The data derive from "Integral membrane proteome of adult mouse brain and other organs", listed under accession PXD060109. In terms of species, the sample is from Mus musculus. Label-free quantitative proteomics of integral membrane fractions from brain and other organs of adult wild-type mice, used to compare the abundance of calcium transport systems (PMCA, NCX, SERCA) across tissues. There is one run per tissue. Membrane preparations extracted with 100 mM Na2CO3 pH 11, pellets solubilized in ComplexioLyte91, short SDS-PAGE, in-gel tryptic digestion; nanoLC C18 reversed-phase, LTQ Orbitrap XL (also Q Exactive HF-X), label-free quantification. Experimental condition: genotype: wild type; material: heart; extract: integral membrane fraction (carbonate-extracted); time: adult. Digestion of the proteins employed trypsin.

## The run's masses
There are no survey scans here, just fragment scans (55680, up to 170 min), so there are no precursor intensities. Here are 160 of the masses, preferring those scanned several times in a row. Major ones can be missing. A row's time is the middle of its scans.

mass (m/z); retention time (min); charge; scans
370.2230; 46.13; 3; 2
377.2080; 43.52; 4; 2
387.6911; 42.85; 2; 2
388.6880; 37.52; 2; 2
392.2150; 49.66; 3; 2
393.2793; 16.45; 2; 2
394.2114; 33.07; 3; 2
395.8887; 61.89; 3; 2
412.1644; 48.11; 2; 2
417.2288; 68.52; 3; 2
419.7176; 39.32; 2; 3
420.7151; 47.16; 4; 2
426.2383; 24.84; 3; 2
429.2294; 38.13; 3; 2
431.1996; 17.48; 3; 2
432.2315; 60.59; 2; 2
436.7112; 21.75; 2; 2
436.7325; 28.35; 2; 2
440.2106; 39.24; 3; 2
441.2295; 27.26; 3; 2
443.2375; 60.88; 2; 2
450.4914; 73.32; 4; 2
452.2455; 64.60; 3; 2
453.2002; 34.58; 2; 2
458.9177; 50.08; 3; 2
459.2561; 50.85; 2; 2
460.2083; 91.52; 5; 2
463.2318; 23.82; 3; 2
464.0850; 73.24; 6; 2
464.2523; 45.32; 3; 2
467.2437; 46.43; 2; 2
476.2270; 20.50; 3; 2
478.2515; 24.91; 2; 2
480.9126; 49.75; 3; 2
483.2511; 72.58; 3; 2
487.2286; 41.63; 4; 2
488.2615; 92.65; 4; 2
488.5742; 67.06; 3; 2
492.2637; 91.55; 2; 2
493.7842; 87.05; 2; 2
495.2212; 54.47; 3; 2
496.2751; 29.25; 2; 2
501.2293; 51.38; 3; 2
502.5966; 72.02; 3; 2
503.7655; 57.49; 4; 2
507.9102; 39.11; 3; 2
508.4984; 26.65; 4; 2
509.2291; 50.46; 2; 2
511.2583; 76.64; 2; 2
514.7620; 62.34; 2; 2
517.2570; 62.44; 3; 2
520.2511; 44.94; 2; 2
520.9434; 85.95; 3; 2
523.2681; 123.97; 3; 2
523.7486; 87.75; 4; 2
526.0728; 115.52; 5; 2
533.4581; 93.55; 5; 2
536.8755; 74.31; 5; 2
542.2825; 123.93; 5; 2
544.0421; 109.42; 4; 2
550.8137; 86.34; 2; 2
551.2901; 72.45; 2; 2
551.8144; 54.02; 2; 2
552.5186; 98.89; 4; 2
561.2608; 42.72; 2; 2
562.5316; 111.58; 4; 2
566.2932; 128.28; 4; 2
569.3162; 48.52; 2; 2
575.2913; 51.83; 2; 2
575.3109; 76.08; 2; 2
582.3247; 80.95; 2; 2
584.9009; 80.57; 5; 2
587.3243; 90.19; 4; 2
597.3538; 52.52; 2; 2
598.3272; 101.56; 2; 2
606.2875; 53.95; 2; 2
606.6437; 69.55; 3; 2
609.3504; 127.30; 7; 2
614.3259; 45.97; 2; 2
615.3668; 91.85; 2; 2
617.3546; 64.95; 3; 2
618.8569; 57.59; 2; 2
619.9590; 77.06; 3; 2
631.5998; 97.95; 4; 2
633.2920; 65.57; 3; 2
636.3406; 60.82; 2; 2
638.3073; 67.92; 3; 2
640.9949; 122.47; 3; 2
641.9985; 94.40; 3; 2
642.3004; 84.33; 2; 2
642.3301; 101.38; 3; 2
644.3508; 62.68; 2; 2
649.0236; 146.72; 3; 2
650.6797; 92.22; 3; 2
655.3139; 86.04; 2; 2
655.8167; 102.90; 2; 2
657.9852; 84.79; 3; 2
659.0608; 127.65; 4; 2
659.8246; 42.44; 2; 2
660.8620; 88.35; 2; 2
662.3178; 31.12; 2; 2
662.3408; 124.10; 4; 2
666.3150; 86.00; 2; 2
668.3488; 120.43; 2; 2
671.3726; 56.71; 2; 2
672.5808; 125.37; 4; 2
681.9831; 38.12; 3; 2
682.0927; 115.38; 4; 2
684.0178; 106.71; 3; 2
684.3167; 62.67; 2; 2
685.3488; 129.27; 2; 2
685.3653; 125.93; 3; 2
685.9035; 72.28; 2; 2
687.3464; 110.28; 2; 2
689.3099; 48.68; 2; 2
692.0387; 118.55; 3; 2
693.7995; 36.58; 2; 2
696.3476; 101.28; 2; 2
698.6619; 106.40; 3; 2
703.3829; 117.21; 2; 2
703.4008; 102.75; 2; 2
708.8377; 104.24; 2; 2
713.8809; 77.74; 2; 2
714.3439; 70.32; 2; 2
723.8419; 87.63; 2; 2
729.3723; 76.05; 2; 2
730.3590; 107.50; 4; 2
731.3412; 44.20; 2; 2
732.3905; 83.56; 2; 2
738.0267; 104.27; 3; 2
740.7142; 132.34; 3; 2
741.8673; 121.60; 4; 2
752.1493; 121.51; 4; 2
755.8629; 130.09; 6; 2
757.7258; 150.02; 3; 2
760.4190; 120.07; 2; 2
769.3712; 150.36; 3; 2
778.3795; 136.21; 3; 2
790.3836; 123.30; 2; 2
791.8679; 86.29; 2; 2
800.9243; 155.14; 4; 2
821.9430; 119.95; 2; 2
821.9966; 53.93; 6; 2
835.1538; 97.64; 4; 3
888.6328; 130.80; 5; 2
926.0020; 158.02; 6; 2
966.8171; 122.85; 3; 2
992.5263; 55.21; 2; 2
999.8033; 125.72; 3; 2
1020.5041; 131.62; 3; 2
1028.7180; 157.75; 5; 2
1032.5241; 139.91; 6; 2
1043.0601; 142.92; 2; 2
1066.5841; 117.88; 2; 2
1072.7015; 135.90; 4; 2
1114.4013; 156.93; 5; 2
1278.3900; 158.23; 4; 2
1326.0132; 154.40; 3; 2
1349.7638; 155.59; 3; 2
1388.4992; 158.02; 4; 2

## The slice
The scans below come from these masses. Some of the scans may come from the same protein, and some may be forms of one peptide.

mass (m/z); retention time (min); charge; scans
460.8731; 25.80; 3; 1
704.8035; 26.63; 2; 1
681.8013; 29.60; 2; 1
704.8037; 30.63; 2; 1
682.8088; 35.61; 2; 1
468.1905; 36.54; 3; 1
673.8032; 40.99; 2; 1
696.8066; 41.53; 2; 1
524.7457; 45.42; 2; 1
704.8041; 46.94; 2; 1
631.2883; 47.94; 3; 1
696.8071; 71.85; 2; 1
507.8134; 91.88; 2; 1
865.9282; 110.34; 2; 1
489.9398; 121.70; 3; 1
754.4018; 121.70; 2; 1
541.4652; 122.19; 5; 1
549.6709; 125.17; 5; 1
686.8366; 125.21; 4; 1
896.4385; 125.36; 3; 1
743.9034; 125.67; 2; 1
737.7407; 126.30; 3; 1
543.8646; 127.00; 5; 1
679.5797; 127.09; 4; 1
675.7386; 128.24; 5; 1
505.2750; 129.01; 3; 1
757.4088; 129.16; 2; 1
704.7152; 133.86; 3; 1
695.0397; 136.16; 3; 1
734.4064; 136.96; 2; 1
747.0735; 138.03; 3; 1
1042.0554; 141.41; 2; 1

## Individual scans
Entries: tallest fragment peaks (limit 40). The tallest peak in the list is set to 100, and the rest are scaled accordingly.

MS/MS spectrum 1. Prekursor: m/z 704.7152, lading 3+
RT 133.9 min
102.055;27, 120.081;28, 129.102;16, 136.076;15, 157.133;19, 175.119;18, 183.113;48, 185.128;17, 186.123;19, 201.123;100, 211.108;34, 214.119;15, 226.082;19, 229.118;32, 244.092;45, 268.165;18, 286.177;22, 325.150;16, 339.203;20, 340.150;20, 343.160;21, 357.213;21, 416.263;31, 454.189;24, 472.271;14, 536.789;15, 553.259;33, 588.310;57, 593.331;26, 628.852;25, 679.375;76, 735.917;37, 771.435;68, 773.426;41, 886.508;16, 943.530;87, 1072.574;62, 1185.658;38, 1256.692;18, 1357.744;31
Top hit: EVENVAITALEGLK(cam)GDLAGR 75% or none of these 25%
From: Creatine kinase S-type, mitochondrial (Ckmt2, Q6P8J7), if the peptide is right
Peak labels: 175.119 -> y1+, 416.263 -> y4+, 588.310 -> y6+, 773.426 -> y7+, 886.508 -> y8+, 943.530 -> y9+, 472.271 -> y9++, 1072.574 -> y10+, 536.789 -> y10++, 1185.658 -> y11+, 593.331 -> y11++, 1256.692 -> y12+, 628.852 -> y12++, 1357.744 -> y13+, 679.375 -> y13++, 735.917 -> y14++, 771.435 -> y15++, 229.118 -> b2+, 211.108 -> b2-H2O+, 340.150 -> b3-H2O+, 454.189 -> b4-H2O+, 553.259 -> b5-H2O+, 102.055 -> a1+, 201.123 -> a2+, 157.133 -> int(AI-CO), 185.128 -> int(AI), 186.123 -> int(NV-CO), 214.119 -> int(NV), 226.082 -> int(EN-H2O), 244.092 -> int(EN), 268.165 -> int(AIT-H2O), 286.177 -> int(AIT), 325.150 -> int(VEN-H2O), 343.160 -> int(VEN), 357.213 -> int(AITA)

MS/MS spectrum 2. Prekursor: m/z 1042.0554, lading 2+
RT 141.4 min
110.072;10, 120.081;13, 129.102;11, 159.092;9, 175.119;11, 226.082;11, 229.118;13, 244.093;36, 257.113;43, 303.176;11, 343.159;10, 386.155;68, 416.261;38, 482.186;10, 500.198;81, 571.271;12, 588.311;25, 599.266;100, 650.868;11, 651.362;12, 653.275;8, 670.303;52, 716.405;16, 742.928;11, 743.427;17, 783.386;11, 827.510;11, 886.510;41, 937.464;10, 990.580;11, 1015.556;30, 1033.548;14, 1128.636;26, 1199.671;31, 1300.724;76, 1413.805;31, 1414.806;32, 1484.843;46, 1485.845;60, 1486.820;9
Top hit: (fo)-EVENVAITALEGLKGDLAGR 90%
From: Creatine kinase S-type, mitochondrial (Ckmt2, Q6P8J7)
Peak labels: 175.119 -> y1+, 303.176 -> y3+, 416.261 -> y4+, 588.311 -> y6+, 716.405 -> y7+, 886.510 -> y9+, 1015.556 -> y10+, 1128.636 -> y11+, 1199.671 -> y12+, 1300.724 -> y13+, 650.868 -> y13++, 1413.805 -> y14+, 1484.843 -> y15+, 742.928 -> y15++, 257.113 -> b2+, 386.155 -> b3+, 500.198 -> b4+, 599.266 -> b5+, 670.303 -> b6+, 783.386 -> b7+, 482.186 -> b4-H2O+, 653.275 -> b6-NH3+, 937.464 -> b9-H2O+, 229.118 -> a2+, 571.271 -> a5+, 1033.548 -> precursor-NH3++, 226.082 -> int(EN-H2O), 244.093 -> int(EN), 343.159 -> int(VEN), 743.427 -> y15++ M+1, 1414.806 -> y14+ M+1, 1485.845 -> y15+ M+1

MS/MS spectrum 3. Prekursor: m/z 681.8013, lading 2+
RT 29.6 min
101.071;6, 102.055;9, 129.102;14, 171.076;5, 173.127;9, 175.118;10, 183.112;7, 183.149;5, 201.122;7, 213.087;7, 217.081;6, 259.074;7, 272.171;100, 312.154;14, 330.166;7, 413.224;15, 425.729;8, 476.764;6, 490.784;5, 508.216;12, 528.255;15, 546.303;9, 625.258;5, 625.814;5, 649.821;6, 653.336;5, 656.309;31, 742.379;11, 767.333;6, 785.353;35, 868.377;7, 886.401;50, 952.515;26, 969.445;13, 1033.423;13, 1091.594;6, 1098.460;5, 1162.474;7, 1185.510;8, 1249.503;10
Top hit: LSEM(ox)TEQD(-h2o)QQR 55% or none of these 45%
From: Creatine kinase S-type, mitochondrial (Ckmt2, Q6P8J7), if the peptide is right
Peak labels: 175.118 -> y1+, 528.255 -> y4+, 656.309 -> y5+, 785.353 -> y6+, 886.401 -> y7+, 1033.423 -> y8+, 1162.474 -> y9+, 1249.503 -> y10+, 625.258 -> y10++, 201.122 -> b2+, 330.166 -> b3+, 413.224 -> y3-H2O+, 767.333 -> y6-H2O+, 868.377 -> y7-H2O+, 508.216 -> y8-H2O++, 1185.510 -> y10-CH4SO+, 183.112 -> b2-H2O+, 312.154 -> b3-H2O+, 173.127 -> a2+, 217.081 -> int(SE), 101.071 -> imm Q, 102.055 -> imm E

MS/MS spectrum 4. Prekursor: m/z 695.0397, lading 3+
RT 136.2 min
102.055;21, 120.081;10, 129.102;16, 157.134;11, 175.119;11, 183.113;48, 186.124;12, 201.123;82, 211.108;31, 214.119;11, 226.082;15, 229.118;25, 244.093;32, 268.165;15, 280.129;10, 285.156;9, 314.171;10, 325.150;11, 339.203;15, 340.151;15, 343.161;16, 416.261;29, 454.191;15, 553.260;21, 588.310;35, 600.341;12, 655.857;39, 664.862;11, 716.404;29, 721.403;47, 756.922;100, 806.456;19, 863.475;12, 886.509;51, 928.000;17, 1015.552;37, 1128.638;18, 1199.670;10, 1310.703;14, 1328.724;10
Same neutral mass as scan 2, at another charge, but 5 min earlier. A modification may sit on another residue here, which would move the fragments between the two sites. The peaks in common include scan 2's y1+, y4+, y6+, y7+, y9+, y10+, y11+ and y12+.
Top hit: EVENVAIT(fo)ALEGLKGDLAGR 90%
From: Creatine kinase S-type, mitochondrial (Ckmt2, Q6P8J7)
Peak labels: 175.119 -> y1+, 416.261 -> y4+, 588.310 -> y6+, 716.404 -> y7+, 886.509 -> y9+, 1015.552 -> y10+, 1128.638 -> y11+, 1199.670 -> y12+, 600.341 -> y12++, 1328.724 -> y13+, 664.862 -> y13++, 721.403 -> y14++, 756.922 -> y15++, 806.456 -> y16++, 863.475 -> y17++, 928.000 -> y18++, 229.118 -> b2+, 1310.703 -> y13-H2O+, 655.857 -> y13-H2O++, 211.108 -> b2-H2O+, 340.151 -> b3-H2O+, 454.191 -> b4-H2O+, 553.260 -> b5-H2O+, 102.055 -> a1+, 201.123 -> a2+, 186.124 -> int(KG), 214.119 -> int(NV), 226.082 -> int(EN-H2O), 244.093 -> int(EN), 285.156 -> int(NVA), 314.171 -> int(AIT(fo)), 325.150 -> int(VEN-H2O), 343.161 -> int(VEN)

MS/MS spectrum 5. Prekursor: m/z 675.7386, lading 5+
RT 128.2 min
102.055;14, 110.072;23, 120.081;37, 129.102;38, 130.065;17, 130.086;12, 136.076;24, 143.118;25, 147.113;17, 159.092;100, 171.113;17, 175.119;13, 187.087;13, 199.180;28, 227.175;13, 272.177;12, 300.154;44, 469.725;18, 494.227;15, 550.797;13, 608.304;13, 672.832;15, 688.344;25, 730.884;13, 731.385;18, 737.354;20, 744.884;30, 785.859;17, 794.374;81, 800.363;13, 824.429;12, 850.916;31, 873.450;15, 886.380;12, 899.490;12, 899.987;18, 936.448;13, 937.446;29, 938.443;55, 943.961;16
Top hit: GIWHNYDKTFLIWINEEDHTRVISMEK 90%
From: Creatine kinase S-type, mitochondrial (Ckmt2, Q6P8J7)
Peak labels: 147.113 -> y1+, 494.227 -> y4+, 550.797 -> y9++, 672.832 -> y11++, 737.354 -> y12++, 794.374 -> y13++, 850.916 -> y14++, 943.961 -> y15++, 171.113 -> b2+, 886.380 -> b7+, 688.344 -> b11++, 744.884 -> b12++, 129.102 -> y1-H2O+, 130.086 -> y1-NH3+, 785.859 -> y13-NH3++, 143.118 -> a2+, 199.180 -> int(LI-CO), 227.175 -> int(LI), 102.055 -> imm E, 110.072 -> imm H, 120.081 -> imm F, 136.076 -> imm Y, 159.092 -> imm W

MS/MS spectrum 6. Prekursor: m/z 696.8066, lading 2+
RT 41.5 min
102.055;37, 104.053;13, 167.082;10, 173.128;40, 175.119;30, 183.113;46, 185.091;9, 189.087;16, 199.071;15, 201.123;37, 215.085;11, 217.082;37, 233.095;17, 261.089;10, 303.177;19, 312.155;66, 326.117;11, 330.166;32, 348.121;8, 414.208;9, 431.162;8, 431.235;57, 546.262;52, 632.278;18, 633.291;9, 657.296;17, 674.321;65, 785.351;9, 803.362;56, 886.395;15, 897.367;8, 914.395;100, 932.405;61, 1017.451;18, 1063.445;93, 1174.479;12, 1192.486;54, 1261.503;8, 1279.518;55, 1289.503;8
Top hit: LSEMT(fo)EQDQQR 90%
From: Creatine kinase S-type, mitochondrial (Ckmt2, Q6P8J7)
Peak labels: 175.119 -> y1+, 303.177 -> y2+, 431.235 -> y3+, 546.262 -> y4+, 674.321 -> y5+, 803.362 -> y6+, 932.405 -> y7+, 1063.445 -> y8+, 1192.486 -> y9+, 1279.518 -> y10+, 201.123 -> b2+, 330.166 -> b3+, 414.208 -> y3-NH3+, 657.296 -> y5-NH3+, 785.351 -> y6-H2O+, 914.395 -> y7-H2O+, 1174.479 -> y9-H2O+, 1261.503 -> y10-H2O+, 183.113 -> b2-H2O+, 312.155 -> b3-H2O+, 173.128 -> a2+, 189.087 -> int(SE-CO), 199.071 -> int(SE-H2O), 217.082 -> int(SE), 233.095 -> int(EM-CO), 261.089 -> int(EM), 348.121 -> int(SEM), 102.055 -> imm E, 104.053 -> imm M

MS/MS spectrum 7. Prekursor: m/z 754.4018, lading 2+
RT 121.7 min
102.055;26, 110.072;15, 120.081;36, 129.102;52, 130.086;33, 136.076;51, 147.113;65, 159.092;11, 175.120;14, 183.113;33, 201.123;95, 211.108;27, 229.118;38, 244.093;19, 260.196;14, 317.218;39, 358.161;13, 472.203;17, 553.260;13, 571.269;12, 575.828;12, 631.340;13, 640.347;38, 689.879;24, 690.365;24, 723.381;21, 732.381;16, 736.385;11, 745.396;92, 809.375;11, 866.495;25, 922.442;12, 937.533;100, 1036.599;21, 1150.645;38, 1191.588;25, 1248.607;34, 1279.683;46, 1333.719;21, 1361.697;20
Against scan 4, this peptide measures about 575.31 Da lighter. Shared peaks include that scan's b2+. Shifted by that mass, divided by the ion's charge: scan 4's y17++ to 575.828 (y11++ here), y18++ to 640.347 (y12++ here).
Top hit: EVENVAITALEGLK with a sodium ion in place of a proton (+21.982 Da) (unlocalised) 90%
From: Creatine kinase S-type, mitochondrial (Ckmt2, Q6P8J7)
Peak labels: 147.113 -> y1+, 260.196 -> y2+, 317.218 -> y3+, 866.495 -> y8+, 937.533 -> y9+, 1036.599 -> y10+, 1150.645 -> y11+, 575.828 -> y11++, 1279.683 -> y12+, 640.347 -> y12++, 689.879 -> y13++, 229.118 -> b2+, 358.161 -> b3+, 472.203 -> b4+, 571.269 -> b5+, 1191.588 -> b11+, 1248.607 -> b12+, 1361.697 -> b13+, 129.102 -> y1-H2O+, 130.086 -> y1-NH3+, 736.385 -> y7-NH3+, 631.340 -> y12-H2O++, 211.108 -> b2-H2O+, 553.260 -> b5-H2O+, 102.055 -> a1+, 201.123 -> a2+, 745.396 -> precursor-H2O++, 244.093 -> int(EN)

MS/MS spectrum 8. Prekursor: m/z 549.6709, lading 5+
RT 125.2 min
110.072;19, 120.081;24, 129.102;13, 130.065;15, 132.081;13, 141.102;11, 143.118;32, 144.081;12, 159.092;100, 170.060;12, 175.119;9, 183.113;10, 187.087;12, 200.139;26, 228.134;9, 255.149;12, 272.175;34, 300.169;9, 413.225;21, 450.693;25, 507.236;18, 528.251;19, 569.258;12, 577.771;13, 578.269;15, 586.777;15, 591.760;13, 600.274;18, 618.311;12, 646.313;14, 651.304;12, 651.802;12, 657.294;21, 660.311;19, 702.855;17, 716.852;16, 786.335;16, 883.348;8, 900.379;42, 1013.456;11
Top hit: (cam)-GIWHNYDKTFLIWINEEDHTR 55% or GIWHNYDK(cam)TFLIWINEEDHTR 10% or GIWH(cam)NYDKTFLIWINEEDHTR 5% or none of these 30%
The doubt is over which residue is modified.
From: Creatine kinase S-type, mitochondrial (Ckmt2, Q6P8J7), if the peptide is right
Peak labels under the best match: 175.119 -> y1+, 413.225 -> y3+, 528.251 -> y4+, 657.294 -> y5+, 786.335 -> y6+, 900.379 -> y7+, 450.693 -> y7++, 1013.456 -> y8+, 507.236 -> y8++, 600.274 -> y9++, 228.134 -> b2+, 586.777 -> b9++, 660.311 -> b10++, 716.852 -> b11++, 883.348 -> y7-NH3+, 591.760 -> y9-NH3++, 577.771 -> b9-H2O++, 578.269 -> b9-NH3++, 651.304 -> b10-H2O++, 651.802 -> b10-NH3++, 200.139 -> a2+, 272.175 -> int(IW-CO), 300.169 -> int(IW), 110.072 -> imm H, 120.081 -> imm F, 159.092 -> imm W

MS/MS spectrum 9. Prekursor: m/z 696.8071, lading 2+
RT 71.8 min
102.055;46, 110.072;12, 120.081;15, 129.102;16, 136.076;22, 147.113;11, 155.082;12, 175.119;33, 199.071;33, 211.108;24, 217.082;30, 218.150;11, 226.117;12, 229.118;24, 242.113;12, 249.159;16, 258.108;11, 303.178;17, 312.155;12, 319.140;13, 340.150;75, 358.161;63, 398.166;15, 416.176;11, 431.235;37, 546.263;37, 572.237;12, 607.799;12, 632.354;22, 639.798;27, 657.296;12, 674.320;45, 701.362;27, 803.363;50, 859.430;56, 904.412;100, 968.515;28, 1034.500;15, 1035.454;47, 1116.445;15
The same precursor as scan 6, but 30 min later. A modification may sit on another residue here, which would move the fragments between the two sites. The peaks in common include that scan's y1+, y2+, y3+, y4+, y5+ and y6+.
Top hit: (fo)-LSEMTEQDQQR 80% or LS(fo)EMTEQDQQR 5%
The doubt is over which residue is modified.
From: Creatine kinase S-type, mitochondrial (Ckmt2, Q6P8J7)
Peak labels under the best match: 175.119 -> y1+, 303.178 -> y2+, 431.235 -> y3+, 546.263 -> y4+, 674.320 -> y5+, 803.363 -> y6+, 904.412 -> y7+, 1035.454 -> y8+, 229.118 -> b2+, 358.161 -> b3+, 657.296 -> y5-NH3+, 211.108 -> b2-H2O+, 340.150 -> b3-H2O+, 572.237 -> b5-H2O+, 199.071 -> int(SE-H2O), 217.082 -> int(SE), 258.108 -> int(EQ), 102.055 -> imm E

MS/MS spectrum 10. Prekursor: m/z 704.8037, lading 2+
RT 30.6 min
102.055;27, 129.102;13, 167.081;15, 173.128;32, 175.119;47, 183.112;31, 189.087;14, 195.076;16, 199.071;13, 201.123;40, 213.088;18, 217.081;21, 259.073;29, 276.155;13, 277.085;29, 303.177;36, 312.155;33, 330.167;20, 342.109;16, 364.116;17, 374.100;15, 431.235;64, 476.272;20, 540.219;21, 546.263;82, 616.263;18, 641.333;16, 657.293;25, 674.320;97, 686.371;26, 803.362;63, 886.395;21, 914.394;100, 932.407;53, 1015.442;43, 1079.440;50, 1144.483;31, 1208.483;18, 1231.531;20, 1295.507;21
Against scan 6, the neutral mass is about 15.99 Da heavier. The peaks in common include that scan's b3+, y1+, y2+, y3+, y4+, y5+, y6+ and y7+. Shifted by that mass: that scan's y8+ to 1079.440, y9+ to 1208.483, y10+ to 1295.507.
Top hit: LSEM(ox)T(fo)EQDQQR 90%
From: Creatine kinase S-type, mitochondrial (Ckmt2, Q6P8J7)
Peak labels: 175.119 -> y1+, 303.177 -> y2+, 431.235 -> y3+, 546.263 -> y4+, 674.320 -> y5+, 803.362 -> y6+, 932.407 -> y7+, 1079.440 -> y8+, 540.219 -> y8++, 1208.483 -> y9+, 1295.507 -> y10+, 201.123 -> b2+, 330.167 -> b3+, 657.293 -> y5-NH3+, 914.394 -> y7-H2O+, 1015.442 -> y8-CH4SO+, 1144.483 -> y9-CH4SO+, 183.112 -> b2-H2O+, 312.155 -> b3-H2O+, 173.128 -> a2+, 189.087 -> int(SE-CO), 199.071 -> int(SE-H2O), 217.081 -> int(SE), 259.073 -> int(EM(ox)-H2O), 277.085 -> int(EM(ox)), 364.116 -> int(SEM(ox)), 102.055 -> imm E

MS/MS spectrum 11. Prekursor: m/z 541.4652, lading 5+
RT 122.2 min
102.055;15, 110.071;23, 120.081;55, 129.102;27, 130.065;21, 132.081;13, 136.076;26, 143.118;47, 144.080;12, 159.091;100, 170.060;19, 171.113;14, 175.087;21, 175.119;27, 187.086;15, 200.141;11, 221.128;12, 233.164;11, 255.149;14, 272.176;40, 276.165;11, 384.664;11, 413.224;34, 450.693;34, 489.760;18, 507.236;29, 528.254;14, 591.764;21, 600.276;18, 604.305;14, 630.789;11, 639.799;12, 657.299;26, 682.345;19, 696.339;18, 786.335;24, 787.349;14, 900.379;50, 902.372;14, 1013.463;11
Top hit: GIW(ox)HNYDKTFLIWINEEDHTR 60% or GIWH(ox)NYDKTFLIWINEEDHTR 10% or none of these 30%
The doubt is over which residue is modified.
From: Creatine kinase S-type, mitochondrial (Ckmt2, Q6P8J7), if the peptide is right
Peak labels under the best match: 175.119 -> y1+, 276.165 -> y2+, 413.224 -> y3+, 528.254 -> y4+, 657.299 -> y5+, 786.335 -> y6+, 900.379 -> y7+, 450.693 -> y7++, 1013.463 -> y8+, 507.236 -> y8++, 600.276 -> y9++, 171.113 -> b2+, 787.349 -> b6+, 902.372 -> b7+, 639.799 -> b10++, 696.339 -> b11++, 384.664 -> y6-H2O++, 591.764 -> y9-NH3++, 630.789 -> b10-H2O++, 143.118 -> a2+, 102.055 -> imm E, 110.071 -> imm H, 120.081 -> imm F, 136.076 -> imm Y, 159.091 -> imm W

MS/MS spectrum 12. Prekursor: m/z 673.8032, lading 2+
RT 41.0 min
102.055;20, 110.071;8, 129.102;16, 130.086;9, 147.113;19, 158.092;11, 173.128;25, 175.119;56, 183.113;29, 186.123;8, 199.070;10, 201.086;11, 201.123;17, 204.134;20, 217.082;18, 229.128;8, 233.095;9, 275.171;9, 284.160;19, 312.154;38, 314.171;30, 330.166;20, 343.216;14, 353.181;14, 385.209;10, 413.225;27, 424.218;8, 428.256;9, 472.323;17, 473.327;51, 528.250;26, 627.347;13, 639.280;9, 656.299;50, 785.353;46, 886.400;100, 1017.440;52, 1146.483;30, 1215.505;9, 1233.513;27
Compared with scan 6, the neutral mass is about 46.01 Da lighter. Shared peaks include scan 6's b2+, b3+ and y1+. Shifted by that mass: scan 6's y7+ to 886.400, y8+ to 1017.440, y9+ to 1146.483, y10+ to 1233.513.
Top hit: LSEMTEQD(-h2o)QQR 55% or none of these 45%
From: Creatine kinase S-type, mitochondrial (Ckmt2, Q6P8J7), if the peptide is right
Peak labels: 175.119 -> y1+, 528.250 -> y4+, 785.353 -> y6+, 886.400 -> y7+, 1017.440 -> y8+, 1146.483 -> y9+, 1233.513 -> y10+, 201.123 -> b2+, 330.166 -> b3+, 158.092 -> y1-NH3+, 413.225 -> y3-H2O+, 639.280 -> y5-NH3+, 1215.505 -> y10-H2O+, 183.113 -> b2-H2O+, 312.154 -> b3-H2O+, 173.128 -> a2+, 199.070 -> int(SE-H2O), 217.082 -> int(SE), 233.095 -> int(MT), 102.055 -> imm E

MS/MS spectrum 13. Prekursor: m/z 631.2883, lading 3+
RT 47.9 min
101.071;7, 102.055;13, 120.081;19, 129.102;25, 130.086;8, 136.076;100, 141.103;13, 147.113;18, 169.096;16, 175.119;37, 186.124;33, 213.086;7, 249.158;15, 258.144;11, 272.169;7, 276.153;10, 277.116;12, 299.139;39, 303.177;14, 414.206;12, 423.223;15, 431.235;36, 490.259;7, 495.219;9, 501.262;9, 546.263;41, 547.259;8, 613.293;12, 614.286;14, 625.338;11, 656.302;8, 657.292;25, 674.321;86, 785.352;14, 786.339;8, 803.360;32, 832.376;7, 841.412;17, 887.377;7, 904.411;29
Top hit: (cam)-YYKLSEM(ox)TEQDQQR 35% or YYK(cam)LSEM(ox)TEQDQQR 35% or none of these 30%
The doubt is over which residue is modified.
From: Creatine kinase S-type, mitochondrial (Ckmt2, Q6P8J7), if the peptide is right
Peak labels under the best match: 175.119 -> y1+, 303.177 -> y2+, 431.235 -> y3+, 546.263 -> y4+, 674.321 -> y5+, 803.360 -> y6+, 904.411 -> y7+, 625.338 -> b4+, 841.412 -> b6+, 414.206 -> y3-NH3+, 657.292 -> y5-NH3+, 785.352 -> y6-H2O+, 786.339 -> y6-NH3+, 887.377 -> y7-NH3+, 495.219 -> b3-NH3+, 101.071 -> imm Q, 102.055 -> imm E, 136.076 -> imm Y

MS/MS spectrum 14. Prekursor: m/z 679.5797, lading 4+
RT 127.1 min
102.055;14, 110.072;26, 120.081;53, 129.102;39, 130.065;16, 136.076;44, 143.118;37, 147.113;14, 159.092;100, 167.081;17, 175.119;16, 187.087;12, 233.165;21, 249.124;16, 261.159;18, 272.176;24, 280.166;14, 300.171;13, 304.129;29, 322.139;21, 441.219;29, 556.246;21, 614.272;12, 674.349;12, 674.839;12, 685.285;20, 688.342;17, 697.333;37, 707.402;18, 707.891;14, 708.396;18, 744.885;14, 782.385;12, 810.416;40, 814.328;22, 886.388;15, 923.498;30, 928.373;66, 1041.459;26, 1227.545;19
Relative to scan 5, the neutral mass is about 659.37 Da lighter. The peaks in common include scan 5's b7+, b11++ and b12++. Moved by the same mass, divided by the ion's charge: that scan's y15++ to 614.272 (y9++ here).
Top hit: GIWHNYDKTFLIWINEEDHT(fo)R 85% or none of these 15%
From: Creatine kinase S-type, mitochondrial (Ckmt2, Q6P8J7)
Peak labels: 175.119 -> y1+, 441.219 -> y3+, 556.246 -> y4+, 685.285 -> y5+, 814.328 -> y6+, 928.373 -> y7+, 1041.459 -> y8+, 1227.545 -> y9+, 614.272 -> y9++, 886.388 -> b7+, 688.342 -> b11++, 744.885 -> b12++, 143.118 -> a2+, 233.165 -> int(FL-CO), 249.124 -> int(TF), 261.159 -> int(FL), 272.176 -> int(IW-CO), 300.171 -> int(IW), 102.055 -> imm E, 110.072 -> imm H, 120.081 -> imm F, 136.076 -> imm Y, 159.092 -> imm W

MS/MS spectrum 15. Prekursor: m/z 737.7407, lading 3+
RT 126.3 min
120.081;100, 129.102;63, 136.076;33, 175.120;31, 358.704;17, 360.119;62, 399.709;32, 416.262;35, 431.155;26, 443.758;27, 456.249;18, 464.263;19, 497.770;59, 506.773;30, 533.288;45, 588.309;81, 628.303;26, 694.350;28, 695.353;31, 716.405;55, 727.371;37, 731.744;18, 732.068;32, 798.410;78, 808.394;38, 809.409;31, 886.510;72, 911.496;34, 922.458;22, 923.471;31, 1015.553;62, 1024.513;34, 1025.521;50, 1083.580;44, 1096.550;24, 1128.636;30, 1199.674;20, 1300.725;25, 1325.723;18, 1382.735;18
Against scan 4, the neutral mass is about 128.10 Da heavier. Recurring here: scan 4's y1+, y4+, y6+, y7+, y9+, y10+, y11+ and y12+.
Top hit: REVENVAITALEGLKGDLAGR 99%
From: Creatine kinase S-type, mitochondrial (Ckmt2, Q6P8J7)
Peak labels: 175.120 -> y1+, 416.262 -> y4+, 588.309 -> y6+, 716.405 -> y7+, 358.704 -> y7++, 886.510 -> y9+, 443.758 -> y9++, 1015.553 -> y10+, 1128.636 -> y11+, 1199.674 -> y12+, 1300.725 -> y13+, 628.303 -> b5+, 727.371 -> b6+, 798.410 -> b7+, 399.709 -> b7++, 911.496 -> b8+, 456.249 -> b8++, 506.773 -> b9++, 1083.580 -> b10+, 1382.735 -> b13+, 497.770 -> b9-H2O++, 533.288 -> b10-H2O++, 731.744 -> precursor-H2O+++, 732.068 -> precursor-NH3+++

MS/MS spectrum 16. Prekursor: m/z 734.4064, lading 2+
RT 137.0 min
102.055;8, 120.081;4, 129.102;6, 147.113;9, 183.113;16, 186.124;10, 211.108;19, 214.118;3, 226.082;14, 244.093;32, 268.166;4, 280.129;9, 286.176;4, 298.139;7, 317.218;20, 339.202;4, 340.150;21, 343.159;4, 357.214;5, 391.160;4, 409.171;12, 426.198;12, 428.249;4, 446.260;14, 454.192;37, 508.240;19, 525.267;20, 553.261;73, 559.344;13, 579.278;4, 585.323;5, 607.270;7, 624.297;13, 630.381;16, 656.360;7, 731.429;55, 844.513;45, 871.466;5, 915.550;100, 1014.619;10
Top hit: E(-h2o)VENVAITALEGLK 50% or EVE(-h2o)NVAITALEGLK 35%
The doubt is over which residue is modified.
From: Creatine kinase S-type, mitochondrial (Ckmt2, Q6P8J7)
Peak labels under the best match: 147.113 -> y1+, 317.218 -> y3+, 446.260 -> y4+, 559.344 -> y5+, 630.381 -> y6+, 731.429 -> y7+, 844.513 -> y8+, 915.550 -> y9+, 1014.619 -> y10+, 211.108 -> b2+, 340.150 -> b3+, 454.192 -> b4+, 553.261 -> b5+, 624.297 -> b6+, 129.102 -> y1-H2O+, 428.249 -> y4-H2O+, 357.214 -> y7-H2O++, 607.270 -> b6-NH3+, 183.113 -> a2+, 426.198 -> a4+, 525.267 -> a5+, 186.124 -> int(NV-CO), 214.118 -> int(NV), 226.082 -> int(EN-H2O), 244.093 -> int(EN), 268.166 -> int(AIT-H2O), 286.176 -> int(AIT), 343.159 -> int(VEN), 102.055 -> imm E

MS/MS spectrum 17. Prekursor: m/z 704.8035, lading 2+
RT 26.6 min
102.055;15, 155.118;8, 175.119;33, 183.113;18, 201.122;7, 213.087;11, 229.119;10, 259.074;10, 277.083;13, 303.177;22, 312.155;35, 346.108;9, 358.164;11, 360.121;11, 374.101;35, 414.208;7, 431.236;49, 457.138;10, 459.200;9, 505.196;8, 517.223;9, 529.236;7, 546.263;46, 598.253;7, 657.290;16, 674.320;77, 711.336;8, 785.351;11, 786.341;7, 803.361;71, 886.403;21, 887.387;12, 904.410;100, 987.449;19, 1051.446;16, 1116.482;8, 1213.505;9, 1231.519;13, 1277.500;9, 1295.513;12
Top hit: LS(fo)EM(ox)TEQDQQR 40% or (fo)-LSEM(ox)TEQDQQR 40% or none of these 20%
The doubt is over which residue is modified.
From: Creatine kinase S-type, mitochondrial (Ckmt2, Q6P8J7), if the peptide is right
Peak labels under the best match: 175.119 -> y1+, 303.177 -> y2+, 431.236 -> y3+, 546.263 -> y4+, 674.320 -> y5+, 803.361 -> y6+, 904.410 -> y7+, 1051.446 -> y8+, 1295.513 -> y10+, 229.119 -> b2+, 358.164 -> b3+, 505.196 -> b4+, 414.208 -> y3-NH3+, 529.236 -> y4-NH3+, 657.290 -> y5-NH3+, 785.351 -> y6-H2O+, 786.341 -> y6-NH3+, 886.403 -> y7-H2O+, 887.387 -> y7-NH3+, 987.449 -> y8-CH4SO+, 517.223 -> y8-H2O++, 1231.519 -> y10-CH4SO+, 1277.500 -> y10-H2O+, 201.122 -> a2+, 259.074 -> int(EM(ox)-H2O), 277.083 -> int(EM(ox)), 102.055 -> imm E

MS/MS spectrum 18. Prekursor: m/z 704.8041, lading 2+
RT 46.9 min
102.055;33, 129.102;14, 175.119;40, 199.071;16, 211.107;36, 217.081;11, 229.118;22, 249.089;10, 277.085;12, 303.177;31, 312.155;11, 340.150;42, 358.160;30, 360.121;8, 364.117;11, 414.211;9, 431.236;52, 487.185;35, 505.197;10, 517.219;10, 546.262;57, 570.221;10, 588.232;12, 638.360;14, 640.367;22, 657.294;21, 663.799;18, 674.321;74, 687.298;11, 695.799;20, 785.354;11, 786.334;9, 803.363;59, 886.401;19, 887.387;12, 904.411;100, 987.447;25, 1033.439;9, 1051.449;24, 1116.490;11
The same precursor as scan 10, but 16 min later. A modification may sit on another residue here, which would move the fragments between the two sites. Shared peaks include that scan's y1+, y2+, y3+, y4+, y5+ and y6+.
Top hit: (fo)-LSEM(ox)TEQDQQR 85% or LS(fo)EM(ox)TEQDQQR 5%
The doubt is over which residue is modified.
From: Creatine kinase S-type, mitochondrial (Ckmt2, Q6P8J7)
Peak labels under the best match: 175.119 -> y1+, 303.177 -> y2+, 431.236 -> y3+, 546.262 -> y4+, 674.321 -> y5+, 803.363 -> y6+, 904.411 -> y7+, 1051.449 -> y8+, 229.118 -> b2+, 358.160 -> b3+, 505.197 -> b4+, 414.211 -> y3-NH3+, 657.294 -> y5-NH3+, 785.354 -> y6-H2O+, 786.334 -> y6-NH3+, 886.401 -> y7-H2O+, 887.387 -> y7-NH3+, 987.447 -> y8-CH4SO+, 1033.439 -> y8-H2O+, 517.219 -> y8-H2O++, 1116.490 -> y9-CH4SO+, 211.107 -> b2-H2O+, 340.150 -> b3-H2O+, 487.185 -> b4-H2O+, 588.232 -> b5-H2O+, 695.799 -> precursor-H2O++, 199.071 -> int(SE-H2O), 217.081 -> int(SE), 249.089 -> int(M(ox)T), 277.085 -> int(EM(ox)), 364.117 -> int(SEM(ox)), 102.055 -> imm E

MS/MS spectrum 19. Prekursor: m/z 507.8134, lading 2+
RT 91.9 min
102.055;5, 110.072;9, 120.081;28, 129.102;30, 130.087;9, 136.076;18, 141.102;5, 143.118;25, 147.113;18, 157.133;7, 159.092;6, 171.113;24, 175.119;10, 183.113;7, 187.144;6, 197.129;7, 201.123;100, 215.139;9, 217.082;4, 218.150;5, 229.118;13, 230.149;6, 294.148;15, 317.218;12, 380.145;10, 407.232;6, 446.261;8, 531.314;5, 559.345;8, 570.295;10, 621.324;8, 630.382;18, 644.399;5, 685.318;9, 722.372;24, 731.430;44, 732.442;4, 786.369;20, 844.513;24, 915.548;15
Top hit: VAITALEGLK 99%
From: Creatine kinase S-type, mitochondrial (Ckmt2, Q6P8J7)
Peak labels: 147.113 -> y1+, 317.218 -> y3+, 446.261 -> y4+, 559.345 -> y5+, 630.382 -> y6+, 731.430 -> y7+, 844.513 -> y8+, 915.548 -> y9+, 171.113 -> b2+, 129.102 -> y1-H2O+, 130.087 -> y1-NH3+, 143.118 -> a2+, 102.055 -> imm E

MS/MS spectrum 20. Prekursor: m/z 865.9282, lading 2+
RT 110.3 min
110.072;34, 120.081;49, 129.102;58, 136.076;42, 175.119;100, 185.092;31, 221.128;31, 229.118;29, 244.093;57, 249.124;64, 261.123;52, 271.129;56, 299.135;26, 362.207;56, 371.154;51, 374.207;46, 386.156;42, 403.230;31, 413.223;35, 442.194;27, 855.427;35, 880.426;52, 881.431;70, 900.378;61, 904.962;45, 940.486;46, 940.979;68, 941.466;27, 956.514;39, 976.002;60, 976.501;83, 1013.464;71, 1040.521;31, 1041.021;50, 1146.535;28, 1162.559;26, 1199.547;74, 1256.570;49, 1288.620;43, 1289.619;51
Top hit: no confident match

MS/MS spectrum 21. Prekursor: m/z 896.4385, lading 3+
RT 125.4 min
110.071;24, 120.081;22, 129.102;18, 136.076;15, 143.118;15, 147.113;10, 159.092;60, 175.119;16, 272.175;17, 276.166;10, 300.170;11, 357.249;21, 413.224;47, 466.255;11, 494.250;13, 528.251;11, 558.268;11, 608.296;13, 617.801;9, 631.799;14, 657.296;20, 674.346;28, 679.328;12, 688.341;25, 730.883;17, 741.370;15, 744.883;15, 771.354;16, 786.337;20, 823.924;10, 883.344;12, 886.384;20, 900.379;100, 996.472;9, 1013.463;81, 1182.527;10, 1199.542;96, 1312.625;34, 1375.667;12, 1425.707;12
Against scan 14, the neutral mass is about 28.00 Da lighter. Shared peaks include scan 14's b7+, b11++, b12++ and y1+. Moved by the same mass: scan 14's y3+ to 413.224, y4+ to 528.251, y5+ to 657.296, y6+ to 786.337, y7+ to 900.379.
Top hit: GIWHNYDKTFLIWINEEDHTR 99%
From: Creatine kinase S-type, mitochondrial (Ckmt2, Q6P8J7)
Peak labels: 175.119 -> y1+, 276.166 -> y2+, 413.224 -> y3+, 528.251 -> y4+, 657.296 -> y5+, 786.337 -> y6+, 900.379 -> y7+, 1013.463 -> y8+, 1199.542 -> y9+, 1312.625 -> y10+, 1425.707 -> y11+, 494.250 -> b4+, 608.296 -> b5+, 771.354 -> b6+, 886.384 -> b7+, 558.268 -> b9++, 631.799 -> b10++, 1375.667 -> b11+, 688.341 -> b11++, 744.883 -> b12++, 883.344 -> y7-NH3+, 996.472 -> b8-H2O+, 143.118 -> a2+, 466.255 -> a4+, 272.175 -> int(IW-CO), 300.170 -> int(IW), 110.071 -> imm H, 120.081 -> imm F, 136.076 -> imm Y, 159.092 -> imm W

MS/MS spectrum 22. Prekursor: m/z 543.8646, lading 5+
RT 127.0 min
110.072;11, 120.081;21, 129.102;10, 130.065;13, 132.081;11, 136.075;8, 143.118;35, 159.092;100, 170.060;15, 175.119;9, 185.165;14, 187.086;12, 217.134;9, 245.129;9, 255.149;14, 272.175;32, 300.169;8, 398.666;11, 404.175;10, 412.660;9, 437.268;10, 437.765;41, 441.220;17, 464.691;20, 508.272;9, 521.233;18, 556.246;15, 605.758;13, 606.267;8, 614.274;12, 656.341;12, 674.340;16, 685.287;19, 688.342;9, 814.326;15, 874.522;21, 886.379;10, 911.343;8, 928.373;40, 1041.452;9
The same neutral mass as scan 14, at another charge and at about the same time. Recurring here: that scan's y1+, y3+, y4+, y5+, y6+, y7+, y8+ and y9++.
Top hit: GIWHNYDKTFLIWINEEDHT(fo)R 85% or none of these 15%
From: Creatine kinase S-type, mitochondrial (Ckmt2, Q6P8J7)
Peak labels: 175.119 -> y1+, 441.220 -> y3+, 556.246 -> y4+, 685.287 -> y5+, 814.326 -> y6+, 928.373 -> y7+, 464.691 -> y7++, 1041.452 -> y8+, 521.233 -> y8++, 614.274 -> y9++, 886.379 -> b7+, 688.342 -> b11++, 398.666 -> y6-H2O++, 911.343 -> y7-NH3+, 605.758 -> y9-NH3++, 143.118 -> a2+, 272.175 -> int(IW-CO), 300.169 -> int(IW), 110.072 -> imm H, 120.081 -> imm F, 136.075 -> imm Y, 159.092 -> imm W

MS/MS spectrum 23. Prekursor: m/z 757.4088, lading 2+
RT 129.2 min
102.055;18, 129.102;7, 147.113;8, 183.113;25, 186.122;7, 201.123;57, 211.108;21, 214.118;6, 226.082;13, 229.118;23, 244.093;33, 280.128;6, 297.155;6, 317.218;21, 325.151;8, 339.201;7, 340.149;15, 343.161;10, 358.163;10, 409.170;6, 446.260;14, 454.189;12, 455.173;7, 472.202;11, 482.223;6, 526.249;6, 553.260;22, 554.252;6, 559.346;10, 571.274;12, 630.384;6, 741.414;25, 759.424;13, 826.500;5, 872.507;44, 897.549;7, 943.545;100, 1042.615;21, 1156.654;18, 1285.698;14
Against scan 2, this peptide measures about 569.29 Da lighter. Shifted by that mass: scan 2's y7+ to 147.113 (y1+ here), y9+ to 317.218 (y3+ here), y10+ to 446.260 (y4+ here), y11+ to 559.346 (y5+ here), y12+ to 630.384 (y6+ here).
Top hit: EVENVAIT(fo)ALEGLK 90%
From: Creatine kinase S-type, mitochondrial (Ckmt2, Q6P8J7)
Peak labels: 147.113 -> y1+, 317.218 -> y3+, 446.260 -> y4+, 559.346 -> y5+, 630.384 -> y6+, 759.424 -> y7+, 872.507 -> y8+, 943.545 -> y9+, 1042.615 -> y10+, 1156.654 -> y11+, 1285.698 -> y12+, 229.118 -> b2+, 358.163 -> b3+, 472.202 -> b4+, 571.274 -> b5+, 129.102 -> y1-H2O+, 741.414 -> y7-H2O+, 211.108 -> b2-H2O+, 340.149 -> b3-H2O+, 454.189 -> b4-H2O+, 455.173 -> b4-NH3+, 553.260 -> b5-H2O+, 102.055 -> a1+, 201.123 -> a2+, 186.122 -> int(NV-CO), 214.118 -> int(NV), 226.082 -> int(EN-H2O), 244.093 -> int(EN), 325.151 -> int(VEN-H2O), 343.161 -> int(VEN)

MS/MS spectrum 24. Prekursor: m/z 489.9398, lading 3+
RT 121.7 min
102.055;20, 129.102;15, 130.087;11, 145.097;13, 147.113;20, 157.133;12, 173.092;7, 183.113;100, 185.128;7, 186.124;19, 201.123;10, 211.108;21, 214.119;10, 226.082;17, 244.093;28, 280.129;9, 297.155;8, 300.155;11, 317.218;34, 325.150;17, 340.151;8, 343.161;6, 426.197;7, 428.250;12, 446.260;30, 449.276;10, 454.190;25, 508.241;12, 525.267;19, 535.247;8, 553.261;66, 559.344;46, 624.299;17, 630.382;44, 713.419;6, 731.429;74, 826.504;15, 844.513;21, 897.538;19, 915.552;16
Top hit: unassigned

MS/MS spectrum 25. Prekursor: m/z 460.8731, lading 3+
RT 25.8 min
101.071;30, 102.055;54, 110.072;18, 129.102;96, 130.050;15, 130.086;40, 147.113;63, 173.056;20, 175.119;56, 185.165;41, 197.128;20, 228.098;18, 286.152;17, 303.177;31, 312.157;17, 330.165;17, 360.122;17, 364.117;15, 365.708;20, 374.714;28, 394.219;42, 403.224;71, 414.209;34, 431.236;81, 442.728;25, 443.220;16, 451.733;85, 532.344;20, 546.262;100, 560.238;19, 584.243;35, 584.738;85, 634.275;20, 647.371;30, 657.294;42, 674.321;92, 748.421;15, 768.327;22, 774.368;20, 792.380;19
Against scan 10, the neutral mass is about 28.00 Da lighter. The peaks in common include scan 10's b3+, y1+, y2+, y3+, y4+ and y5+.
Top hit: LSEM(ox)TEQDQQR 99%
From: Creatine kinase S-type, mitochondrial (Ckmt2, Q6P8J7)
Peak labels: 175.119 -> y1+, 303.177 -> y2+, 431.236 -> y3+, 546.262 -> y4+, 674.321 -> y5+, 330.165 -> b3+, 286.152 -> y2-NH3+, 414.209 -> y3-NH3+, 657.294 -> y5-NH3+, 312.157 -> b3-H2O+, 560.238 -> b5-H2O+, 364.117 -> int(SEM(ox)), 101.071 -> imm Q, 102.055 -> imm E

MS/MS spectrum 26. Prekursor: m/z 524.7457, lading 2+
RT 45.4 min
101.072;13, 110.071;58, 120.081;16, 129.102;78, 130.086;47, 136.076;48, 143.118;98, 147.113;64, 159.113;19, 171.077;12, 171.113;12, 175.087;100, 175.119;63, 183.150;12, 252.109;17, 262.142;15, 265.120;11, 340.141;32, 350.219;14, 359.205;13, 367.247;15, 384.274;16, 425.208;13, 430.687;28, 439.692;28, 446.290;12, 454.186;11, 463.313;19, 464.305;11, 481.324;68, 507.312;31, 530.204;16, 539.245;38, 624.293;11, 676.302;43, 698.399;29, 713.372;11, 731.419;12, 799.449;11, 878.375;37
Top hit: GIW(ox)HNYDK 90%
From: Creatine kinase S-type, mitochondrial (Ckmt2, Q6P8J7)
Peak labels: 147.113 -> y1+, 262.142 -> y2+, 425.208 -> y3+, 539.245 -> y4+, 676.302 -> y5+, 878.375 -> y6+, 439.692 -> y6++, 171.113 -> b2+, 624.293 -> b5+, 129.102 -> y1-H2O+, 130.086 -> y1-NH3+, 430.687 -> y6-H2O++, 143.118 -> a2+, 252.109 -> int(HN), 340.141 -> int(W(ox)H), 110.071 -> imm H, 136.076 -> imm Y

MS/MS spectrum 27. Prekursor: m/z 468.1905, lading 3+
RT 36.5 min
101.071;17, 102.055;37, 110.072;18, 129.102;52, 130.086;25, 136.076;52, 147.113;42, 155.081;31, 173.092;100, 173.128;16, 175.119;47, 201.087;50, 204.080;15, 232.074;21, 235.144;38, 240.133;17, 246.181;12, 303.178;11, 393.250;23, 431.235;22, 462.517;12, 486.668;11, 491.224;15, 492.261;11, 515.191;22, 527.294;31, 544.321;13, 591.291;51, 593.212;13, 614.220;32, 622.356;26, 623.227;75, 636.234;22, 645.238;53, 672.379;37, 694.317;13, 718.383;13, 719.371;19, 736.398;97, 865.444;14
Top hit: LSEMTEQDQQR and a calcium ion in place of two protons (+37.947 Da), position not fixed by the fragments 40% or none of these 60%
From: Creatine kinase S-type, mitochondrial (Ckmt2, Q6P8J7), if the peptide is right
Peak labels: 175.119 -> y1+, 303.178 -> y2+, 431.235 -> y3+, 645.238 -> y10++, 593.212 -> y9-NH3++, 636.234 -> y10-H2O++, 173.128 -> a2+, 462.517 -> precursor-NH3+++, 101.071 -> imm Q, 102.055 -> imm E

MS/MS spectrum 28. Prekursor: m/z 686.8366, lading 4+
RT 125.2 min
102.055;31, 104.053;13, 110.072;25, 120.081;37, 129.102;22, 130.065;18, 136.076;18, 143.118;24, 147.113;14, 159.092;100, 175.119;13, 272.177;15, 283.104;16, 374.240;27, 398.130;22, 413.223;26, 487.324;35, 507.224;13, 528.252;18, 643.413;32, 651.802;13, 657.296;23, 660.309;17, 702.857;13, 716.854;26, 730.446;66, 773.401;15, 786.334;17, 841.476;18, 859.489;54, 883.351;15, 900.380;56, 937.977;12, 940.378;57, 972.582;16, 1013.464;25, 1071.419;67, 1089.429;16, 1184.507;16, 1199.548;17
Top hit: GIWHNYDK(cam)TFLIWINEEDHTR 35% or GIWH(cam)NYDKTFLIWINEEDHTR 25% or none of these 40%
The doubt is over which residue is modified.
From: Creatine kinase S-type, mitochondrial (Ckmt2, Q6P8J7), if the peptide is right
Peak labels under the best match: 175.119 -> y1+, 413.223 -> y3+, 528.252 -> y4+, 657.296 -> y5+, 786.334 -> y6+, 900.380 -> y7+, 1013.464 -> y8+, 1199.548 -> y9+, 660.309 -> b10++, 716.854 -> b11++, 773.401 -> b12++, 883.351 -> y7-NH3+, 651.802 -> b10-NH3++, 143.118 -> a2+, 102.055 -> imm E, 110.072 -> imm H, 120.081 -> imm F, 136.076 -> imm Y, 159.092 -> imm W

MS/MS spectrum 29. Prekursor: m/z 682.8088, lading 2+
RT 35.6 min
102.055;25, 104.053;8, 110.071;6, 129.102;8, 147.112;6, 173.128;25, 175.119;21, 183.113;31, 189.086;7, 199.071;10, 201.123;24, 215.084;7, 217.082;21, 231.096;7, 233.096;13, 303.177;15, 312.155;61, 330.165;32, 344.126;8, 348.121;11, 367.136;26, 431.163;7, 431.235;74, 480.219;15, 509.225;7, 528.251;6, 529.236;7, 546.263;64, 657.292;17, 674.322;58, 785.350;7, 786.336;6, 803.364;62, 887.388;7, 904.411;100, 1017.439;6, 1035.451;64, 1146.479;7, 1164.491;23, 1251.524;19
Compared with scan 25, this peptide measures about 15.99 Da lighter. Recurring here: that scan's b3+, y1+, y2+, y3+, y4+ and y5+.
Top hit: LSEMTEQDQQR 99%
From: Creatine kinase S-type, mitochondrial (Ckmt2, Q6P8J7)
Peak labels: 175.119 -> y1+, 303.177 -> y2+, 431.235 -> y3+, 546.263 -> y4+, 674.322 -> y5+, 803.364 -> y6+, 904.411 -> y7+, 1035.451 -> y8+, 1164.491 -> y9+, 1251.524 -> y10+, 201.123 -> b2+, 330.165 -> b3+, 528.251 -> y4-H2O+, 529.236 -> y4-NH3+, 657.292 -> y5-NH3+, 785.350 -> y6-H2O+, 786.336 -> y6-NH3+, 887.388 -> y7-NH3+, 1017.439 -> y8-H2O+, 509.225 -> y8-H2O++, 1146.479 -> y9-H2O+, 183.113 -> b2-H2O+, 312.155 -> b3-H2O+, 173.128 -> a2+, 189.086 -> int(SE-CO), 199.071 -> int(SE-H2O), 215.084 -> int(MT-H2O), 217.082 -> int(SE), 231.096 -> int(TE), 233.096 -> int(MT), 348.121 -> int(SEM), 102.055 -> imm E, 104.053 -> imm M

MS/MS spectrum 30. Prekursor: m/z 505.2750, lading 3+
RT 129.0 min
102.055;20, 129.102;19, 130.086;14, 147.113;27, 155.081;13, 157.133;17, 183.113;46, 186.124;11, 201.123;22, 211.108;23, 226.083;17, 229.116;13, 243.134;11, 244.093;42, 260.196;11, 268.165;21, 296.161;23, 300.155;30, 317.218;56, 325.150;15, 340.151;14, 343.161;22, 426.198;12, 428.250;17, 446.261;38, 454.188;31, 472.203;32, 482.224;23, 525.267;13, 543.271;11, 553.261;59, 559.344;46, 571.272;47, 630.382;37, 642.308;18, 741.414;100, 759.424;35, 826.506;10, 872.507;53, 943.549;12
Same neutral mass as scan 23, at another charge and at about the same time. The peaks in common include that scan's y1+, y3+, y4+, y5+, y6+, y7+, y8+ and y9+.
Top hit: EVENVAIT(fo)ALEGLK 90%
From: Creatine kinase S-type, mitochondrial (Ckmt2, Q6P8J7)
Peak labels: 147.113 -> y1+, 260.196 -> y2+, 317.218 -> y3+, 446.261 -> y4+, 559.344 -> y5+, 630.382 -> y6+, 759.424 -> y7+, 872.507 -> y8+, 943.549 -> y9+, 229.116 -> b2+, 472.203 -> b4+, 571.272 -> b5+, 642.308 -> b6+, 129.102 -> y1-H2O+, 130.086 -> y1-NH3+, 428.250 -> y4-H2O+, 741.414 -> y7-H2O+, 211.108 -> b2-H2O+, 340.151 -> b3-H2O+, 454.188 -> b4-H2O+, 553.261 -> b5-H2O+, 102.055 -> a1+, 201.123 -> a2+, 226.083 -> int(EN-H2O), 243.134 -> int(IT(fo)), 244.093 -> int(EN), 300.155 -> int(LEG), 325.150 -> int(VEN-H2O), 343.161 -> int(VEN)

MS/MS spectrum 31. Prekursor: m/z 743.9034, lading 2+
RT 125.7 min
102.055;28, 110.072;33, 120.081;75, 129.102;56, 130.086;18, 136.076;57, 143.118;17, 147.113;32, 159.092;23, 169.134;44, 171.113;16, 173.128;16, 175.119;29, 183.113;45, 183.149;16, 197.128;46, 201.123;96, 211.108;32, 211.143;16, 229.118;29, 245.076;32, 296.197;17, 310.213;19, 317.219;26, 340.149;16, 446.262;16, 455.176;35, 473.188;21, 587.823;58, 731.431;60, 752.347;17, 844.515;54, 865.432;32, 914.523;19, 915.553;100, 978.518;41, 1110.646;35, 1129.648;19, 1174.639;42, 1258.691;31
Against scan 7, the neutral mass is about 21.00 Da lighter. Shared peaks include that scan's b2+, y1+ and y3+. Shifted by that mass: that scan's y11+ to 1129.648, y12+ to 1258.691.
Top hit: EVEN(deam)VAITALEGLK 99%
From: Creatine kinase S-type, mitochondrial (Ckmt2, Q6P8J7)
Peak labels: 147.113 -> y1+, 317.219 -> y3+, 446.262 -> y4+, 731.431 -> y7+, 844.515 -> y8+, 915.553 -> y9+, 1129.648 -> y11+, 1258.691 -> y12+, 229.118 -> b2+, 473.188 -> b4+, 129.102 -> y1-H2O+, 130.086 -> y1-NH3+, 211.108 -> b2-H2O+, 340.149 -> b3-H2O+, 455.176 -> b4-H2O+, 102.055 -> a1+, 201.123 -> a2+, 143.118 -> int(VA-CO), 171.113 -> int(VA), 245.076 -> int(EN(deam))

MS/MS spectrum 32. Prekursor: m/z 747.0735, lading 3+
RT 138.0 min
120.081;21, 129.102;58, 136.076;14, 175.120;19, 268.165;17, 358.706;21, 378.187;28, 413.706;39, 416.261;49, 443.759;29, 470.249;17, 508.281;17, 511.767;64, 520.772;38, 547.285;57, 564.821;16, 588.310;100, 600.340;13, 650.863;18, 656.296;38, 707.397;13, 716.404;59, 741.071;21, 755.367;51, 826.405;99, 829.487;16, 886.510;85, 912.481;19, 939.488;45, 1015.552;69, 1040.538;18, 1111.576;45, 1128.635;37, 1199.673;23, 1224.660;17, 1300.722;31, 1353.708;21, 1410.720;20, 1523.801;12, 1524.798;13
Relative to scan 15, this peptide measures about 28.00 Da heavier. Shared peaks include scan 15's y7+, y7++, y9+, y9++, y10+, y11+, y12+ and y13+. Moved by the same mass, divided by the ion's charge: scan 15's b5+ to 656.296, b6+ to 755.367, b7+ to 826.405, b7++ to 413.706, b8+ to 939.488.
Top hit: (fo)-REVENVAITALEGLKGDLAGR 60% or none of these 40%
From: Creatine kinase S-type, mitochondrial (Ckmt2, Q6P8J7), if the peptide is right
Peak labels: 175.120 -> y1+, 416.261 -> y4+, 588.310 -> y6+, 716.404 -> y7+, 358.706 -> y7++, 829.487 -> y8+, 886.510 -> y9+, 443.759 -> y9++, 1015.552 -> y10+, 508.281 -> y10++, 1128.635 -> y11+, 564.821 -> y11++, 1199.673 -> y12+, 600.340 -> y12++, 1300.722 -> y13+, 650.863 -> y13++, 656.296 -> b5+, 755.367 -> b6+, 378.187 -> b6++, 826.405 -> b7+, 413.706 -> b7++, 939.488 -> b8+, 470.249 -> b8++, 1040.538 -> b9+, 520.772 -> b9++, 1111.576 -> b10+, 1224.660 -> b11+, 1353.708 -> b12+, 1410.720 -> b13+, 1523.801 -> b14+, 912.481 -> b17++, 511.767 -> b9-H2O++, 547.285 -> b10-H2O++, 741.071 -> precursor-H2O+++, 1524.798 -> b14+ M+1

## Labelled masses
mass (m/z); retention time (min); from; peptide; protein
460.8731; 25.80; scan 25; LSEM(ox)TEQDQQR; Ckmt2
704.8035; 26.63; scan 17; LS(fo)EM(ox)TEQDQQR (only a guess); Ckmt2, if the peptide is right
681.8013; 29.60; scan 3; LSEM(ox)TEQD(-h2o)QQR (uncertain); Ckmt2, if the peptide is right
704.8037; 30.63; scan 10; LSEM(ox)T(fo)EQDQQR; Ckmt2
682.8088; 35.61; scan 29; LSEMTEQDQQR; Ckmt2
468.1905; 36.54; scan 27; LSEMTEQDQQR with a calcium ion in place of two protons (+37.947 Da); the site is not settled (only a guess); Ckmt2, if the peptide is right
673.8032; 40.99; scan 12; LSEMTEQD(-h2o)QQR (uncertain); Ckmt2, if the peptide is right
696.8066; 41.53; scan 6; LSEMT(fo)EQDQQR; Ckmt2
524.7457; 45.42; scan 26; GIW(ox)HNYDK; Ckmt2
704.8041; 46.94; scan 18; (fo)-LSEM(ox)TEQDQQR (site uncertain); Ckmt2
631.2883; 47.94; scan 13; (cam)-YYKLSEM(ox)TEQDQQR (only a guess); Ckmt2, if the peptide is right
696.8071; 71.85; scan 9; (fo)-LSEMTEQDQQR (site uncertain); Ckmt2
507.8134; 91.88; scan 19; VAITALEGLK; Ckmt2
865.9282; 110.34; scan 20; no label; -
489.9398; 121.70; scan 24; no label; -
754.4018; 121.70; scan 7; EVENVAITALEGLK with a sodium ion in place of a proton (+21.982 Da); the site is not settled; Ckmt2
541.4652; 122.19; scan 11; GIW(ox)HNYDKTFLIWINEEDHTR (uncertain); Ckmt2, if the peptide is right
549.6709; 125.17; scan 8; (cam)-GIWHNYDKTFLIWINEEDHTR (uncertain); Ckmt2, if the peptide is right
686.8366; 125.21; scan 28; GIWHNYDK(cam)TFLIWINEEDHTR (only a guess); Ckmt2, if the peptide is right
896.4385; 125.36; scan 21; GIWHNYDKTFLIWINEEDHTR; Ckmt2
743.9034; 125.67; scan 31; EVEN(deam)VAITALEGLK; Ckmt2
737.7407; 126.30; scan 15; REVENVAITALEGLKGDLAGR; Ckmt2
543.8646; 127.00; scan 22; GIWHNYDKTFLIWINEEDHT(fo)R; Ckmt2
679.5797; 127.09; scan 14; GIWHNYDKTFLIWINEEDHT(fo)R; Ckmt2
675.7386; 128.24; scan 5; GIWHNYDKTFLIWINEEDHTRVISMEK; Ckmt2
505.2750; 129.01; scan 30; EVENVAIT(fo)ALEGLK; Ckmt2
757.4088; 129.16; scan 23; EVENVAIT(fo)ALEGLK; Ckmt2
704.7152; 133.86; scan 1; EVENVAITALEGLK(cam)GDLAGR (uncertain); Ckmt2, if the peptide is right
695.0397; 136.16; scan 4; EVENVAIT(fo)ALEGLKGDLAGR; Ckmt2
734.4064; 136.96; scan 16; E(-h2o)VENVAITALEGLK (site uncertain); Ckmt2
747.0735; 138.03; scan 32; (fo)-REVENVAITALEGLKGDLAGR (uncertain); Ckmt2, if the peptide is right
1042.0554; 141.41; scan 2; (fo)-EVENVAITALEGLKGDLAGR; Ckmt2

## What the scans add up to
- Scans 2, 4, 5, 6, 7, 9, 10, 14, 15, 16, 18, 19, 21, 22, 23, 25, 26, 29, 30 and 31: 8 peptides of Creatine kinase S-type, mitochondrial (Ckmt2, Q6P8J7). These scans cover residues 186-206, 210-220 and 250-276 of its 419 residues. Scans 1, 3, 8, 11, 12, 13, 17, 27, 28 and 32 may belong here too.